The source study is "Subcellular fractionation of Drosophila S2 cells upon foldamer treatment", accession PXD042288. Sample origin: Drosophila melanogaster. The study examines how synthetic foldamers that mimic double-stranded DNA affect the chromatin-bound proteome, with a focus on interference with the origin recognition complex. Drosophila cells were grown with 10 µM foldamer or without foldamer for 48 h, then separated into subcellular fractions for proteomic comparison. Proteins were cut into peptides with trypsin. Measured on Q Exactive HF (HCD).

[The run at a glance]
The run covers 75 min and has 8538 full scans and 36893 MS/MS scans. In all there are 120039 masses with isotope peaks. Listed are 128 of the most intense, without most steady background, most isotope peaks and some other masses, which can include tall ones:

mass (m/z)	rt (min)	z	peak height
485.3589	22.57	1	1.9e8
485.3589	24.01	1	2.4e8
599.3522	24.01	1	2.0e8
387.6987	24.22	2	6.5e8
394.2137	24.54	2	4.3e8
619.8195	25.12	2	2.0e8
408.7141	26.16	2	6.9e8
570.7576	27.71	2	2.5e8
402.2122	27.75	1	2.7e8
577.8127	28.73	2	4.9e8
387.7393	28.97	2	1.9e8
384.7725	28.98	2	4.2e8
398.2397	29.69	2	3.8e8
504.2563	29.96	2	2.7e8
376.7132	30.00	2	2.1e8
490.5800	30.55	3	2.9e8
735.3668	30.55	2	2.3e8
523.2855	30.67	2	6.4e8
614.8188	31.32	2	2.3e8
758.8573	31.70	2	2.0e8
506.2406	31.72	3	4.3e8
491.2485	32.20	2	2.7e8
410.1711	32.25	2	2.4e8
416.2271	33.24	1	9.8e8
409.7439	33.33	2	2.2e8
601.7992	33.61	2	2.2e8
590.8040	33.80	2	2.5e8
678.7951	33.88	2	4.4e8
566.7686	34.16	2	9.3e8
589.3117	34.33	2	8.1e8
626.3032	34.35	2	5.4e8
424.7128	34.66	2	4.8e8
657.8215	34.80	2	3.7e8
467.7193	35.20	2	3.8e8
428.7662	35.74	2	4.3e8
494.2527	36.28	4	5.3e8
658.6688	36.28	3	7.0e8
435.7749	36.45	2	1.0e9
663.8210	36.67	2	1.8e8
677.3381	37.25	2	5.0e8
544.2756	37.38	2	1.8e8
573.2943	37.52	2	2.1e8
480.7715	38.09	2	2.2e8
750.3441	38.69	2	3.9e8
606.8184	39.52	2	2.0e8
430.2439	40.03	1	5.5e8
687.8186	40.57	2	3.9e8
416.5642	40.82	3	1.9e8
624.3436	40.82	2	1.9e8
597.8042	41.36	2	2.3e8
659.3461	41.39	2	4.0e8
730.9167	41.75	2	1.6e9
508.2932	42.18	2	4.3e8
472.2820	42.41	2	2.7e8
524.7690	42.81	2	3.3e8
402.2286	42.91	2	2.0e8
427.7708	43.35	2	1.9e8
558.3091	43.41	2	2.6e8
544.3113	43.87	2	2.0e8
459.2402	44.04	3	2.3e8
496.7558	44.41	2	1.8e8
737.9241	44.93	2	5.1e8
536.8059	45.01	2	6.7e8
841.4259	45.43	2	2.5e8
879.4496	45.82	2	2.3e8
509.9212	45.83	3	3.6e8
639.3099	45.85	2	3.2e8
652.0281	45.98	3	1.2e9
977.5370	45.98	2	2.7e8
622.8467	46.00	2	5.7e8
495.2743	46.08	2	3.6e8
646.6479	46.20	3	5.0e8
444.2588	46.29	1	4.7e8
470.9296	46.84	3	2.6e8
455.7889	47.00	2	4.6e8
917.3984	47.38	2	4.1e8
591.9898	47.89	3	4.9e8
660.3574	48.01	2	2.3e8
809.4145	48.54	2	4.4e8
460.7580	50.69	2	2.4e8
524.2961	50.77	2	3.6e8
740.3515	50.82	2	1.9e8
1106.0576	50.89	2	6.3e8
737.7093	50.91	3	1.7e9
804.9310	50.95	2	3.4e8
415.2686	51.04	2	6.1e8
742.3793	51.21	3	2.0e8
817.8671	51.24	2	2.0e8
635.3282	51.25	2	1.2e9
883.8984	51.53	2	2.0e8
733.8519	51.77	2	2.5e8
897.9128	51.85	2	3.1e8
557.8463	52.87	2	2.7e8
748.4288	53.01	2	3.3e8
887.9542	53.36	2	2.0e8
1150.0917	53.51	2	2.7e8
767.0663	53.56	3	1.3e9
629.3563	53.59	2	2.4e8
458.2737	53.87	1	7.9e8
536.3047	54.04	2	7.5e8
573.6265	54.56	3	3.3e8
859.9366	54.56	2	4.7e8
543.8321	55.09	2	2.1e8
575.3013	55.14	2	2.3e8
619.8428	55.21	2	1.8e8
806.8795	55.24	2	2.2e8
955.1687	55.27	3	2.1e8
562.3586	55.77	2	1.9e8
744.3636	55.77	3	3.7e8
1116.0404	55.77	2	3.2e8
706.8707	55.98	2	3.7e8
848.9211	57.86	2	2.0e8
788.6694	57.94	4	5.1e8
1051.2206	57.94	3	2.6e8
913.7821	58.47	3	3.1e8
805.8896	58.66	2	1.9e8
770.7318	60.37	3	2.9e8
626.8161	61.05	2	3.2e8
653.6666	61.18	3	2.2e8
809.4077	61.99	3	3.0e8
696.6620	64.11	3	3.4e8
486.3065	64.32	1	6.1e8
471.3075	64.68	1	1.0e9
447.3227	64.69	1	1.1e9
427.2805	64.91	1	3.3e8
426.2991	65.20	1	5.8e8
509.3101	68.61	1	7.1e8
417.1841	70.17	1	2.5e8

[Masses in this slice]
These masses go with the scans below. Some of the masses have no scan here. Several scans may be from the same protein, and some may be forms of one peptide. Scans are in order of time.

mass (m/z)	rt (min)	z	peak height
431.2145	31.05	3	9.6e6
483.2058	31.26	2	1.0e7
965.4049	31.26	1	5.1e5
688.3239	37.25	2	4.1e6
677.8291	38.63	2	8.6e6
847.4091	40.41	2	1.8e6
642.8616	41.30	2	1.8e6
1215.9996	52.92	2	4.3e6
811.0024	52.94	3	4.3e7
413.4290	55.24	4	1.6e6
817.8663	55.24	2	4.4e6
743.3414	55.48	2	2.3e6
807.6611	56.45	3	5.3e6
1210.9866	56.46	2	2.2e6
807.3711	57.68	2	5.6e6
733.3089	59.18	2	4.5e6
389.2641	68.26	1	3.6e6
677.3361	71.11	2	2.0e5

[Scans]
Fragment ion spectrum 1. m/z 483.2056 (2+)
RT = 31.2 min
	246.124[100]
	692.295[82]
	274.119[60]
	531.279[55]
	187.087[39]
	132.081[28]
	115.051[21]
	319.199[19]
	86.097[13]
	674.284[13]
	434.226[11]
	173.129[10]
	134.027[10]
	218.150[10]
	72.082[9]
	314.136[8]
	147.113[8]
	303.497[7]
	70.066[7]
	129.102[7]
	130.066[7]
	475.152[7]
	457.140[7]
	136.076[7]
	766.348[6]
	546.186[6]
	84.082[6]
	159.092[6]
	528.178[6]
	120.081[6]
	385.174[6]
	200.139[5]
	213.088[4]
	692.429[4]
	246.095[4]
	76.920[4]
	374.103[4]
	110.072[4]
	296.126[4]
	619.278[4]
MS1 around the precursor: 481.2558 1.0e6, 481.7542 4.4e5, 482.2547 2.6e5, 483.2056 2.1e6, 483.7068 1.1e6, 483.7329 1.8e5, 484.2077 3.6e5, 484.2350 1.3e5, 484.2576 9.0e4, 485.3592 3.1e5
Best hit: SWC[+58.0055]PDTAK
Match probability: 90%
Marked peaks: 246.124 (a2), 692.295 (y6), 274.119 (b2), 531.279 (y5), 319.199 (y3), 674.284 (y6-H2O), 434.226 (y4), 218.150 (y2), 314.136 (int(PDT)), 147.113 (y1), 70.066 (immonium P), 129.102 (y1-H2O), 475.152 (int(C[+58.0055]PDT)), 84.082 (immonium K-NH3), 159.092 (immonium W), 385.174 (int(PDTA)), 200.139 (y2-H2O), 213.088 (int(PD)), 374.103 (int(C[+58.0055]PD)), 296.126 (int(PDT-H2O))

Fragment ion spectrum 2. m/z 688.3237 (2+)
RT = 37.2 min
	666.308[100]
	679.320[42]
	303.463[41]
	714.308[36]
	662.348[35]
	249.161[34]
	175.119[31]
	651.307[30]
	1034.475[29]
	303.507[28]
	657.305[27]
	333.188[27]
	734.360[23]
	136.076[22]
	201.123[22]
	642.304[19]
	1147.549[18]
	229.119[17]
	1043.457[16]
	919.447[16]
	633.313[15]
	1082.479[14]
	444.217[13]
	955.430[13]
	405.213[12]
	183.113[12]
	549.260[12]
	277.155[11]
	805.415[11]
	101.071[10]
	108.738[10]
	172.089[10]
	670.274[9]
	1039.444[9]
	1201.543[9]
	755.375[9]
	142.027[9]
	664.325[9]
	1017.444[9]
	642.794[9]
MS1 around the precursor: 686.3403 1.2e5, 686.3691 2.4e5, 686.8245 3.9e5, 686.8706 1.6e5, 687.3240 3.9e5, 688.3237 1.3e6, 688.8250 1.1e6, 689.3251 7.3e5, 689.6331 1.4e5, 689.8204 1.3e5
Best hit: YIQATDLSEASR + a sodium ion in place of a proton (+21.982 Da) (site open)
Match probability: 90%
Marked peaks: 679.320 (p-H2O(2+)), 714.308 (b6), 662.348 (y6), 249.161 (a2), 175.119 (y1), 333.188 (y3), 136.076 (immonium Y), 1043.457 (b9), 1082.479 (y10-NH3), 444.217 (y4-H2O), 405.213 (b3), 549.260 (y5), 277.155 (b2), 101.071 (immonium Q), 1201.543 (b11)

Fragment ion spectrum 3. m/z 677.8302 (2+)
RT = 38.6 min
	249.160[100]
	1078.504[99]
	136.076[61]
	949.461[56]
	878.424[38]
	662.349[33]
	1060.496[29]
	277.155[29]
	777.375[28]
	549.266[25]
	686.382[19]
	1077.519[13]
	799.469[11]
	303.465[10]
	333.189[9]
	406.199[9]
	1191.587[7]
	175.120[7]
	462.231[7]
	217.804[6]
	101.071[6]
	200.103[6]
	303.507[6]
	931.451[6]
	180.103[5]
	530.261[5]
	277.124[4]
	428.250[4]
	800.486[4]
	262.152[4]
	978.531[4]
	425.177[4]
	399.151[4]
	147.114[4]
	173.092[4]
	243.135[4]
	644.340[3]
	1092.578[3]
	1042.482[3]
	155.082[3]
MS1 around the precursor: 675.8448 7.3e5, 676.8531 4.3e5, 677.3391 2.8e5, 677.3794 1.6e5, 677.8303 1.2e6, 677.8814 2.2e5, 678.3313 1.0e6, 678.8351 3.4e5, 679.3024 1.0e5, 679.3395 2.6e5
Relative to scan 2, this peptide measures about 20.99 Da lighter. The peaks in common include scan 2's b2, y1, y3, y5 and y6.
Best hit: YIQ(+0.98)ATDLSEASR
Match probability: 99%
Marked peaks: 249.160 (a2), 1078.504 (y10), 136.076 (immonium Y), 949.461 (y9), 878.424 (y8), 662.349 (y6), 1060.496 (y10-H2O), 277.155 (b2), 777.375 (y7), 549.266 (y5), 333.189 (y3), 406.199 (b3), 1191.587 (y11), 175.120 (y1), 462.231 (y4), 931.451 (y9-H2O), 262.152 (y2), 173.092 (int(AT)), 243.135 (int(IQ(+0.98))), 644.340 (y6-H2O), 155.082 (int(AT-H2O))

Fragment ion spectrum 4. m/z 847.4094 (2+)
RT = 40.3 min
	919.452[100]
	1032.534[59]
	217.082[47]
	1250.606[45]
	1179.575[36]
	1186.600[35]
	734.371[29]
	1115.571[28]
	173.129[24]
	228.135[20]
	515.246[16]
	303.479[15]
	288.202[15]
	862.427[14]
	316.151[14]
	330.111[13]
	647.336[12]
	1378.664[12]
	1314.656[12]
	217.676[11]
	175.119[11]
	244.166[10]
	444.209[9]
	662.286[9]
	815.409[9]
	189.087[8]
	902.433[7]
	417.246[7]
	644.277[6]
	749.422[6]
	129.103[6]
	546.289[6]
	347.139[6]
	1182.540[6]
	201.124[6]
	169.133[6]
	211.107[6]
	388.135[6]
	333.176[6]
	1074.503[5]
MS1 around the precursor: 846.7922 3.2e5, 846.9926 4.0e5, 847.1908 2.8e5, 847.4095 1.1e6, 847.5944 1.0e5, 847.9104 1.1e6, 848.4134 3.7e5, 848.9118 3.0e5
Best hit: SDLQAEQSNSLKSMR
Match probability: 65%
Runners-up: anything else, 35%
Marked peaks: 1032.534 (y9-H2O), 1250.606 (y11), 1179.575 (y10), 515.246 (b5), 316.151 (b3), 1378.664 (y12), 175.119 (y1), 444.209 (b4), 644.277 (b6)

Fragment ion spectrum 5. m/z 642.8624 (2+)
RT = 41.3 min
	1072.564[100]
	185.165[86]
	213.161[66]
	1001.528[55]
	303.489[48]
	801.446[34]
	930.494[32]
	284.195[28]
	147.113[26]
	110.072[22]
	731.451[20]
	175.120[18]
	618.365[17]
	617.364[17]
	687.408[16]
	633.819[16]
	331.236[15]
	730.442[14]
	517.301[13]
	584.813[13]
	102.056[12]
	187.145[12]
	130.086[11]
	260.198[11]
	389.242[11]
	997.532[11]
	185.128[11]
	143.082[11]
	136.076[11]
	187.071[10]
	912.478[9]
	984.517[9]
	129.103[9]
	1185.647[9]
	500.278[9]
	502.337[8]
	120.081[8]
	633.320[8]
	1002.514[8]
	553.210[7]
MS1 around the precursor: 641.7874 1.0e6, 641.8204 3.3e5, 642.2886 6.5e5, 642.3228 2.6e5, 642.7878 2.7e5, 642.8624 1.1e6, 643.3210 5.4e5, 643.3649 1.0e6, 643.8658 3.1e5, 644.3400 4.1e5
Best hit: VLAAENGLQLEK
Match probability: 98%
Marked peaks: 1072.564 (y10), 185.165 (a2), 213.161 (b2), 1001.528 (y9), 801.446 (y7), 930.494 (y8), 284.195 (b3), 147.113 (y1), 687.408 (y6), 517.301 (y4), 584.813 (y11-NH3(2+)), 102.056 (immonium E), 130.086 (y1-NH3), 389.242 (y3), 185.128 (int(LA)), 143.082 (int(AA)), 912.478 (y8-H2O), 984.517 (y9-NH3), 129.103 (y1-H2O), 1185.647 (y11), 500.278 (y4-NH3)

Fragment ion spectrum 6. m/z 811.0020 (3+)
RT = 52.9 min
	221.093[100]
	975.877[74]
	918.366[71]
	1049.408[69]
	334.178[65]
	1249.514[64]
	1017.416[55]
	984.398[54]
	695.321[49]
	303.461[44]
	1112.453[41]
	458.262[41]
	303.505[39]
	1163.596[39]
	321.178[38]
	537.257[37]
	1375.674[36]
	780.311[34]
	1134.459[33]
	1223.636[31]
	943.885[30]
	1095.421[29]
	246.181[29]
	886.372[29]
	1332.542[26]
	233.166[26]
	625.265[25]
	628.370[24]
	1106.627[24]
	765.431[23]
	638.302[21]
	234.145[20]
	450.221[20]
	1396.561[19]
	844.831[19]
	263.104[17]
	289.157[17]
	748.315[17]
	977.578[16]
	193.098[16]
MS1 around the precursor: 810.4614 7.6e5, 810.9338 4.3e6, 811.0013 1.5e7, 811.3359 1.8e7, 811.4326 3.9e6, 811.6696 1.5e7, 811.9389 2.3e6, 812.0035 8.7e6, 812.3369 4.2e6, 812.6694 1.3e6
Best hit: YGLFDFEYM[+15.9949]HQC[+58.0055]QGTSESSK
Match probability: 90%
Marked peaks: 221.093 (b2), 975.877 (y16(2+)), 918.366 (y15(2+)), 1049.408 (y17(2+)), 334.178 (b3), 1249.514 (y11), 1017.416 (y17-CH4SO(2+)), 984.398 (y9), 695.321 (y7), 1112.453 (y10), 321.178 (y3), 537.257 (y5), 780.311 (y13(2+)), 1134.459 (y19(2+)), 943.885 (y16-CH4SO(2+)), 1095.421 (y10-NH3), 886.372 (y15-CH4SO(2+)), 625.265 (y11(2+)), 638.302 (y6), 234.145 (y2), 450.221 (y4), 1396.561 (y12), 844.831 (y14(2+)), 263.104 (int(FD)), 748.315 (y13-CH4SO(2+)), 193.098 (a2)
Probable co-eluting peptide: GSEIQEVLHGLPDVK (2+, m/z 810.94): 246.181 (y2), 458.262 (y4), 628.370 (y6), 765.431 (y7), 977.578 (y9), 1106.627 (y10)

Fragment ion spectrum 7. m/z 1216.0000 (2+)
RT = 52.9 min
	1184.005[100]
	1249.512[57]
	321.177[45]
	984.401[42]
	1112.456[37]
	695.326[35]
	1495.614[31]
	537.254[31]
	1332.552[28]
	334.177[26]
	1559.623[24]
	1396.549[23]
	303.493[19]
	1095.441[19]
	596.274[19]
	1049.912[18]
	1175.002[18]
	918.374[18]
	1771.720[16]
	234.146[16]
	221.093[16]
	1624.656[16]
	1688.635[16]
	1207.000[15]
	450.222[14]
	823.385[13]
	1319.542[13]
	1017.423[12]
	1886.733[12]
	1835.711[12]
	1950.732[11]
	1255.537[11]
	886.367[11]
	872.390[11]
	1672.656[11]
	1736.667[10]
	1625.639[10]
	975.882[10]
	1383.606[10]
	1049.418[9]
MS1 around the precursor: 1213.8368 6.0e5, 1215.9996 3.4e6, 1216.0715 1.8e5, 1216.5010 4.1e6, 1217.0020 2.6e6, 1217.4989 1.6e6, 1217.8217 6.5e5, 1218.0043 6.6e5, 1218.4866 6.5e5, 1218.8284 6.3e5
The same neutral mass as scan 6, in a different charge state and at about the same time. The peaks in common include scan 6's y7, y9, y10, y11, y12, y15(2+), y16(2+) and y17(2+).
Best hit: YGLFDFEYM[+15.9949]HQC[+58.0055]QGTSESSK
Match probability: 90%
Marked peaks: 1184.005 (p-CH4SO(2+)), 1249.512 (y11), 321.177 (y3), 984.401 (y9), 1112.456 (y10), 695.326 (y7), 1495.614 (y13-CH4SO), 537.254 (y5), 1332.552 (y12-CH4SO), 334.177 (b3), 1559.623 (y13), 1396.549 (y12), 1095.441 (y10-NH3), 596.274 (b5), 1049.912 (y17(2+) M+1), 918.374 (y15(2+)), 1771.720 (y15-CH4SO), 234.146 (y2), 221.093 (b2), 1624.656 (y14-CH4SO), 1688.635 (y14), 1207.000 (p-H2O(2+)), 450.222 (y4), 823.385 (y8), 1319.542 (b10), 1017.423 (b8-H2O), 1835.711 (y15), 1950.732 (y16), 886.367 (y15-CH4SO(2+)), 872.390 (b7), 1736.667 (b13), 975.882 (y16(2+)), 1383.606 (b11-CH4SO), 1049.418 (y17(2+))

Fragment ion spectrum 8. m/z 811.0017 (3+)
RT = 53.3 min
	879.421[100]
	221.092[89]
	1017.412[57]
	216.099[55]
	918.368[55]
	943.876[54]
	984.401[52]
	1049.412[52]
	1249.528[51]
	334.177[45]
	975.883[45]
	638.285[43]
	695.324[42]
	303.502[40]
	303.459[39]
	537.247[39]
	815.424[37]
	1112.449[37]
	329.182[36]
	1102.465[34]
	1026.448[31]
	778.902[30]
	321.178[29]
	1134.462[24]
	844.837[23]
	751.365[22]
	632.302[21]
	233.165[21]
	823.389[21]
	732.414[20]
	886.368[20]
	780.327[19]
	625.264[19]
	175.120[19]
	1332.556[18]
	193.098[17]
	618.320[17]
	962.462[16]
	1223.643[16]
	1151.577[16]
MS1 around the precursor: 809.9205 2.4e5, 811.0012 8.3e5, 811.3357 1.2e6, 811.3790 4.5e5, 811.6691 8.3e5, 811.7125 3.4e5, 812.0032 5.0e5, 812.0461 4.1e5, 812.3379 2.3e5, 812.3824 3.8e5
The same precursor as scan 6 and at about the same time. Recurring here: that scan's y10, y11, y11(2+), y14(2+), y15(2+), y16(2+), y17(2+) and y19(2+).
Best hit: YGLFDFEYM[+15.9949]HQC[+58.0055]QGTSESSK
Match probability: 90%
Marked peaks: 221.092 (b2), 1017.412 (y17-CH4SO(2+)), 918.368 (y15(2+)), 984.401 (y9), 1049.412 (y17(2+)), 1249.528 (y11), 334.177 (b3), 975.883 (y16(2+)), 695.324 (y7), 537.247 (y5), 1112.449 (y10), 1102.465 (y19-CH4SO(2+)), 321.178 (y3), 1134.462 (y19(2+)), 844.837 (y14(2+)), 823.389 (y8), 886.368 (y15-CH4SO(2+)), 625.264 (y11(2+)), 1332.556 (y12-CH4SO), 193.098 (a2)

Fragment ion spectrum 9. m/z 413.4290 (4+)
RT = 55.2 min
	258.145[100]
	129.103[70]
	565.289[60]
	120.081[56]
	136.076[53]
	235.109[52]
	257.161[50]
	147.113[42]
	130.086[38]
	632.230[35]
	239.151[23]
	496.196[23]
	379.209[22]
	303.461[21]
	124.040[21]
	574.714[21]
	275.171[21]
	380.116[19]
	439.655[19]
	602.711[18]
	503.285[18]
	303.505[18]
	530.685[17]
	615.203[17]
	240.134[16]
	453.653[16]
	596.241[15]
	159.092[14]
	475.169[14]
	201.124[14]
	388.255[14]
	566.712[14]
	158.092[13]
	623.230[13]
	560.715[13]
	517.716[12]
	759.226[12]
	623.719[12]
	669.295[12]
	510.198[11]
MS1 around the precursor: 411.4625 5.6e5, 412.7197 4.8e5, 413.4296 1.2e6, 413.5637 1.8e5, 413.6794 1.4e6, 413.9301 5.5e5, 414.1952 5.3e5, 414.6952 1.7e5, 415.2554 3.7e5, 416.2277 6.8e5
Best hit: NAEYDQFLEDIQK + a calcium ion in place of two protons (+37.947 Da) (site open)
Match probability: 40%
Runners-up: anything else, 60%
Marked peaks: 258.145 (y2-NH3), 129.103 (y1-H2O), 120.081 (immonium F), 136.076 (immonium Y), 257.161 (y2-H2O), 147.113 (y1), 130.086 (y1-NH3), 275.171 (y2), 503.285 (y4), 388.255 (y3), 158.092 (a2), 759.226 (b6)

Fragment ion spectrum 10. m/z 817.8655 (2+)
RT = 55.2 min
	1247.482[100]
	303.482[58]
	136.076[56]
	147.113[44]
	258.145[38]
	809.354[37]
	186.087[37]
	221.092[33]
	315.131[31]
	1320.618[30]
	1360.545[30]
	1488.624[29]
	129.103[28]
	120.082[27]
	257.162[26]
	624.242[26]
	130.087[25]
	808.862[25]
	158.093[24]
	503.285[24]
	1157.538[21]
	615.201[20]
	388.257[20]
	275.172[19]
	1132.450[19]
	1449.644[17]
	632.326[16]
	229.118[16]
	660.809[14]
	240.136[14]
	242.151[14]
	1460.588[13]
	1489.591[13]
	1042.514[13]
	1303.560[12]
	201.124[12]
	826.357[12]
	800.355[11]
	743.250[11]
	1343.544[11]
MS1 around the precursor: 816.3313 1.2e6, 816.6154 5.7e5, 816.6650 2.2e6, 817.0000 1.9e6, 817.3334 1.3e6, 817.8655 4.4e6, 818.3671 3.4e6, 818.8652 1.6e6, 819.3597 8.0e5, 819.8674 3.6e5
Best hit: none found

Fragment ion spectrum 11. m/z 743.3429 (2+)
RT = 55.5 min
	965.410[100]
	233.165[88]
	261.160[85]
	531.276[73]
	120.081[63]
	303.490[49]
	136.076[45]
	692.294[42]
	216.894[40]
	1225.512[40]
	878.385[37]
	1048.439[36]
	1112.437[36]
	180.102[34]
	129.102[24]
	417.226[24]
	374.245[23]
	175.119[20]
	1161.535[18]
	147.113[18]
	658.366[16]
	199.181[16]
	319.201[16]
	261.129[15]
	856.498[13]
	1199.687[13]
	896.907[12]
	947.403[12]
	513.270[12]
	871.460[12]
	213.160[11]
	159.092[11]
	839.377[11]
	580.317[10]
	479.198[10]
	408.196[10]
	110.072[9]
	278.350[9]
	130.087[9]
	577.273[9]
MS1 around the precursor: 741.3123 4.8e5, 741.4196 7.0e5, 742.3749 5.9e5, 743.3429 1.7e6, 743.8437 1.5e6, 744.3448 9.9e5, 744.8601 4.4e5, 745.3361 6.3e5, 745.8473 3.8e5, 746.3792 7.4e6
Compared with scan 1, this peptide measures about 520.27 Da heavier. The peaks in common include that scan's y1, y3, y5 and y6.
Best hit: LFLM[+15.9949]SWC[+58.0055]PDTAK
Match probability: 90%
Marked peaks: 965.410 (y8), 233.165 (a2), 261.160 (b2), 531.276 (y5), 120.081 (immonium F), 692.294 (y6), 1225.512 (y10), 878.385 (y7), 1048.439 (y9-CH4SO), 1112.437 (y9), 129.102 (y1-H2O), 374.245 (b3), 1161.535 (y10-CH4SO), 147.113 (y1), 319.201 (y3), 261.129 (int(LM[+15.9949])), 947.403 (y8-H2O), 513.270 (y5-H2O), 159.092 (immonium W), 408.196 (int(FLM[+15.9949])), 130.087 (y1-NH3)

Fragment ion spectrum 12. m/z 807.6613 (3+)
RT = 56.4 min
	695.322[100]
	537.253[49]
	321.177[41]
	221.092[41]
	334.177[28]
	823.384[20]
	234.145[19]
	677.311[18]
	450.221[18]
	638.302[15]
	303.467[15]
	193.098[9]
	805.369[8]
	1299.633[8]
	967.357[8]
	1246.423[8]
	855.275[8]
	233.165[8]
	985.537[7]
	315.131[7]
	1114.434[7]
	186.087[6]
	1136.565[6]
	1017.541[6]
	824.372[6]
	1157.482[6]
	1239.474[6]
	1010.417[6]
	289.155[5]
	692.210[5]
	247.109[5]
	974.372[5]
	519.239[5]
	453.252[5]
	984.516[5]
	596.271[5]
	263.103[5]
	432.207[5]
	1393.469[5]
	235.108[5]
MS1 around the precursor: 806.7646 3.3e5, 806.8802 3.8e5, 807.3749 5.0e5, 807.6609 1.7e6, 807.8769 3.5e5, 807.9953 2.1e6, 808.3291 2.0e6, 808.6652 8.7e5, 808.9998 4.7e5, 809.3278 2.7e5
Best hit: YGLFDFEYM[+15.9949]HQC[+47.9847]QGTSESSK
Match probability: 40%
Runners-up: anything else, 60%
Marked peaks: 695.322 (y7), 537.253 (y5), 321.177 (y3), 221.092 (b2), 334.177 (b3), 823.384 (y8), 234.145 (y2), 677.311 (y7-H2O), 450.221 (y4), 638.302 (y6), 193.098 (a2), 805.369 (y8-H2O), 186.087 (int(QG)), 974.372 (y9), 519.239 (y5-H2O), 596.271 (b5), 263.103 (int(FD)), 432.207 (y4-H2O), 235.108 (int(FD-CO))

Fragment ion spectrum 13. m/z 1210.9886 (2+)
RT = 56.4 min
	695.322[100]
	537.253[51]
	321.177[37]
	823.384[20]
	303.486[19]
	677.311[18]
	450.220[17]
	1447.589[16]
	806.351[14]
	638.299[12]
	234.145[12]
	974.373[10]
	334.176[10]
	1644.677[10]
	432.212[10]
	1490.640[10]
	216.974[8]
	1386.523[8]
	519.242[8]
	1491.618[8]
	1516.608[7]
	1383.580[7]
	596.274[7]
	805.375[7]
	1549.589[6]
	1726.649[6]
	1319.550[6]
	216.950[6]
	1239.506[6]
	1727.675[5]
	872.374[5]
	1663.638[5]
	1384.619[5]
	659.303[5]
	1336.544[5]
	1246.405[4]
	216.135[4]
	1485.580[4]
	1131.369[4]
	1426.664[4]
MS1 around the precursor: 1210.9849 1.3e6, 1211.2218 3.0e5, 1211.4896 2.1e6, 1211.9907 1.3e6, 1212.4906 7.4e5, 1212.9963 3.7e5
Best hit: YGLFDFEYM[+15.9949]HQC[+47.9847]QGTSESSK
Match probability: 40%
Runners-up: anything else, 60%
Marked peaks: 695.322 (y7), 537.253 (y5), 321.177 (y3), 823.384 (y8), 677.311 (y7-H2O), 450.220 (y4), 1447.589 (b11), 806.351 (y8-NH3), 638.299 (y6), 234.145 (y2), 974.373 (y9), 334.176 (b3), 432.212 (y4-H2O), 1386.523 (y12), 519.242 (y5-H2O), 596.274 (b5), 805.375 (y8-H2O), 1549.589 (y13), 1726.649 (b13), 1319.550 (b10), 1239.506 (y11), 872.374 (b7), 216.135 (y2-H2O)

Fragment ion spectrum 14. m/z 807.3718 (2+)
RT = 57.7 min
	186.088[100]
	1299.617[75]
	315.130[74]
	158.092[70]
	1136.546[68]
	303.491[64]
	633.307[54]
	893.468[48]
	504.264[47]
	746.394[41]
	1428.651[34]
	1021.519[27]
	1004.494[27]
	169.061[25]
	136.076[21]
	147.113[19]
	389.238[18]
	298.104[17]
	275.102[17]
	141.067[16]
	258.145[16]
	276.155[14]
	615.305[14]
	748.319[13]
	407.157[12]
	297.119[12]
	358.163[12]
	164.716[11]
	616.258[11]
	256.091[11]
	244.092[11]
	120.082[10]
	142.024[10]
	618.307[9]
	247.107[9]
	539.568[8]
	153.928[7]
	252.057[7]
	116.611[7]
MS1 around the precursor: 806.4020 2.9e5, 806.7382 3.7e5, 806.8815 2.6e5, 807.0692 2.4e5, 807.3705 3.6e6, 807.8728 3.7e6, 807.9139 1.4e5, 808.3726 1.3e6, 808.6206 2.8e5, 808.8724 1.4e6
Best hit: NAEYDQFLEDIQ(+0.98)K
Match probability: 99%
Marked peaks: 186.088 (b2), 1299.617 (y10), 315.130 (b3), 158.092 (a2), 1136.546 (y9), 633.307 (y5), 893.468 (y7), 504.264 (y4), 746.394 (y6), 1428.651 (y11), 1021.519 (y8), 1004.494 (y8-NH3), 169.061 (b2-NH3), 136.076 (immonium Y), 147.113 (y1), 389.238 (y3), 298.104 (b3-NH3), 258.145 (y2-H2O), 276.155 (y2), 615.305 (y5-H2O), 407.157 (int(YDQ)), 297.119 (b3-H2O), 358.163 (int(LED)), 244.092 (int(DQ)), 120.082 (immonium F)

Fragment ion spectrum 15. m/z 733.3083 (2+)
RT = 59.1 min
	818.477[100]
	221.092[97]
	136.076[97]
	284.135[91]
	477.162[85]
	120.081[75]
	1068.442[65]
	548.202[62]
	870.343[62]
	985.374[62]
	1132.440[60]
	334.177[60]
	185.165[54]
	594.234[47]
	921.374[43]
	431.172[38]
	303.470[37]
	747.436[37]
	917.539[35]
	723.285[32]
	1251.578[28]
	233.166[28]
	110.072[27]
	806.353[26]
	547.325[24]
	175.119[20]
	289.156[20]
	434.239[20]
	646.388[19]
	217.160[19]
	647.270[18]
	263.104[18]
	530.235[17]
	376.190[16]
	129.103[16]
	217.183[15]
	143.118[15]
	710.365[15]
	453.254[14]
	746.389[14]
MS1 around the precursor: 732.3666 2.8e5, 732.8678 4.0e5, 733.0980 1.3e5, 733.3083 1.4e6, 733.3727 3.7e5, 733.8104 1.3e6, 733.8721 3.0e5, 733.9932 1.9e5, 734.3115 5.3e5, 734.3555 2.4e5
Compared with scan 6, this peptide measures about 965.38 Da lighter. Recurring here: that scan's b2 and b3. Moved by the same mass: that scan's y11 to 284.135 (y2 here), y12 to 431.172 (y3 here).
Best hit: YGLFDFEYM(+15.99)HQ
Match probability: 99%
Marked peaks: 221.092 (b2), 136.076 (immonium Y), 284.135 (y2), 120.081 (immonium F), 1068.442 (y8-CH4SO), 870.343 (y6), 985.374 (y7), 1132.440 (y8), 334.177 (b3), 594.234 (y4), 921.374 (y7-CH4SO), 431.172 (y3), 110.072 (immonium H), 806.353 (y6-CH4SO), 263.104 (int(FD)), 530.235 (y4-CH4SO)

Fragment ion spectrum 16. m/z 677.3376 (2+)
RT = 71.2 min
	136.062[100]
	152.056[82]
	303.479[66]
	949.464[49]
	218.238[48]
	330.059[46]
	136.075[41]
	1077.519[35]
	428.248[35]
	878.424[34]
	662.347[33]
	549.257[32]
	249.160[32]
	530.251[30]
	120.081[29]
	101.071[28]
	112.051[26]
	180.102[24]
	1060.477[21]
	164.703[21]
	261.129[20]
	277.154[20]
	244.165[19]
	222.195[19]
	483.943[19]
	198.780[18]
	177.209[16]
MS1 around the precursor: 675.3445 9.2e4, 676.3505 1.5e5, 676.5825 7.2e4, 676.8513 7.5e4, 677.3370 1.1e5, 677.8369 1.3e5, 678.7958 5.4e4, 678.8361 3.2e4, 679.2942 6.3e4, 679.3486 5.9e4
Compared with scan 3, the neutral mass is about 0.99 Da lighter. The peaks in common include scan 3's b2, y5, y6, y8 and y9. Moved by the same mass: that scan's y10 to 1077.519.
Best hit: YIQATDLSEASR
Match probability: 90%
Marked peaks: 949.464 (y9), 136.075 (immonium Y), 1077.519 (y10), 878.424 (y8), 662.347 (y6), 549.257 (y5), 249.160 (a2), 530.251 (y10-H2O(2+)), 101.071 (immonium Q), 277.154 (b2)

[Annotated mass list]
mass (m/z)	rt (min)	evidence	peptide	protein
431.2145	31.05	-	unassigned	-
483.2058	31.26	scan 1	SWC[+58.0055]PDTAK	tsr
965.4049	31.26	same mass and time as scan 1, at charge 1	SWC[+58.0055]PDTAK	tsr
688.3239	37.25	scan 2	YIQATDLSEASR + a sodium ion in place of a proton (+21.982 Da) (site open)	tsr
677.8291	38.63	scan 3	YIQ(+0.98)ATDLSEASR	tsr
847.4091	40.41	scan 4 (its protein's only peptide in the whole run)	SDLQAEQSNSLKSMR (uncertain)	ana1, if the peptide is right (rests on one peptide)
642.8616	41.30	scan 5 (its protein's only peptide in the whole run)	VLAAENGLQLEK	CG18661 (rests on one peptide)
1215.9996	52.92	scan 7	YGLFDFEYM[+15.9949]HQC[+58.0055]QGTSESSK	tsr
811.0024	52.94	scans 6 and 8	YGLFDFEYM[+15.9949]HQC[+58.0055]QGTSESSK	tsr
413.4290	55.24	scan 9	NAEYDQFLEDIQK plus a calcium ion in place of two protons (+37.947 Da), site not determined (only a guess)	tsr, if the peptide is right
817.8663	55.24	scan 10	unassigned	-
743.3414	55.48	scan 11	LFLM[+15.9949]SWC[+58.0055]PDTAK	tsr
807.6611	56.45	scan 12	YGLFDFEYM[+15.9949]HQC[+47.9847]QGTSESSK (only a guess)	tsr, if the peptide is right
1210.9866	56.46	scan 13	YGLFDFEYM[+15.9949]HQC[+47.9847]QGTSESSK (only a guess)	tsr, if the peptide is right
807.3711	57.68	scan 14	NAEYDQFLEDIQ(+0.98)K	tsr
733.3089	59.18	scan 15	YGLFDFEYM(+15.99)HQ	tsr
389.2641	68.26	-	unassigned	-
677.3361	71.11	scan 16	YIQATDLSEASR	tsr

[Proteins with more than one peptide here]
- Scans 1, 2, 3, 6, 7, 8, 11, 14, 15 and 16: 6 peptides of Cofilin/actin-depolymerizing factor homolog (tsr, P45594). These scans cover residues 46-58, 66-85, 89-100 and 124-135 of its 148 residues. Scans 9, 12 and 13 may belong here too.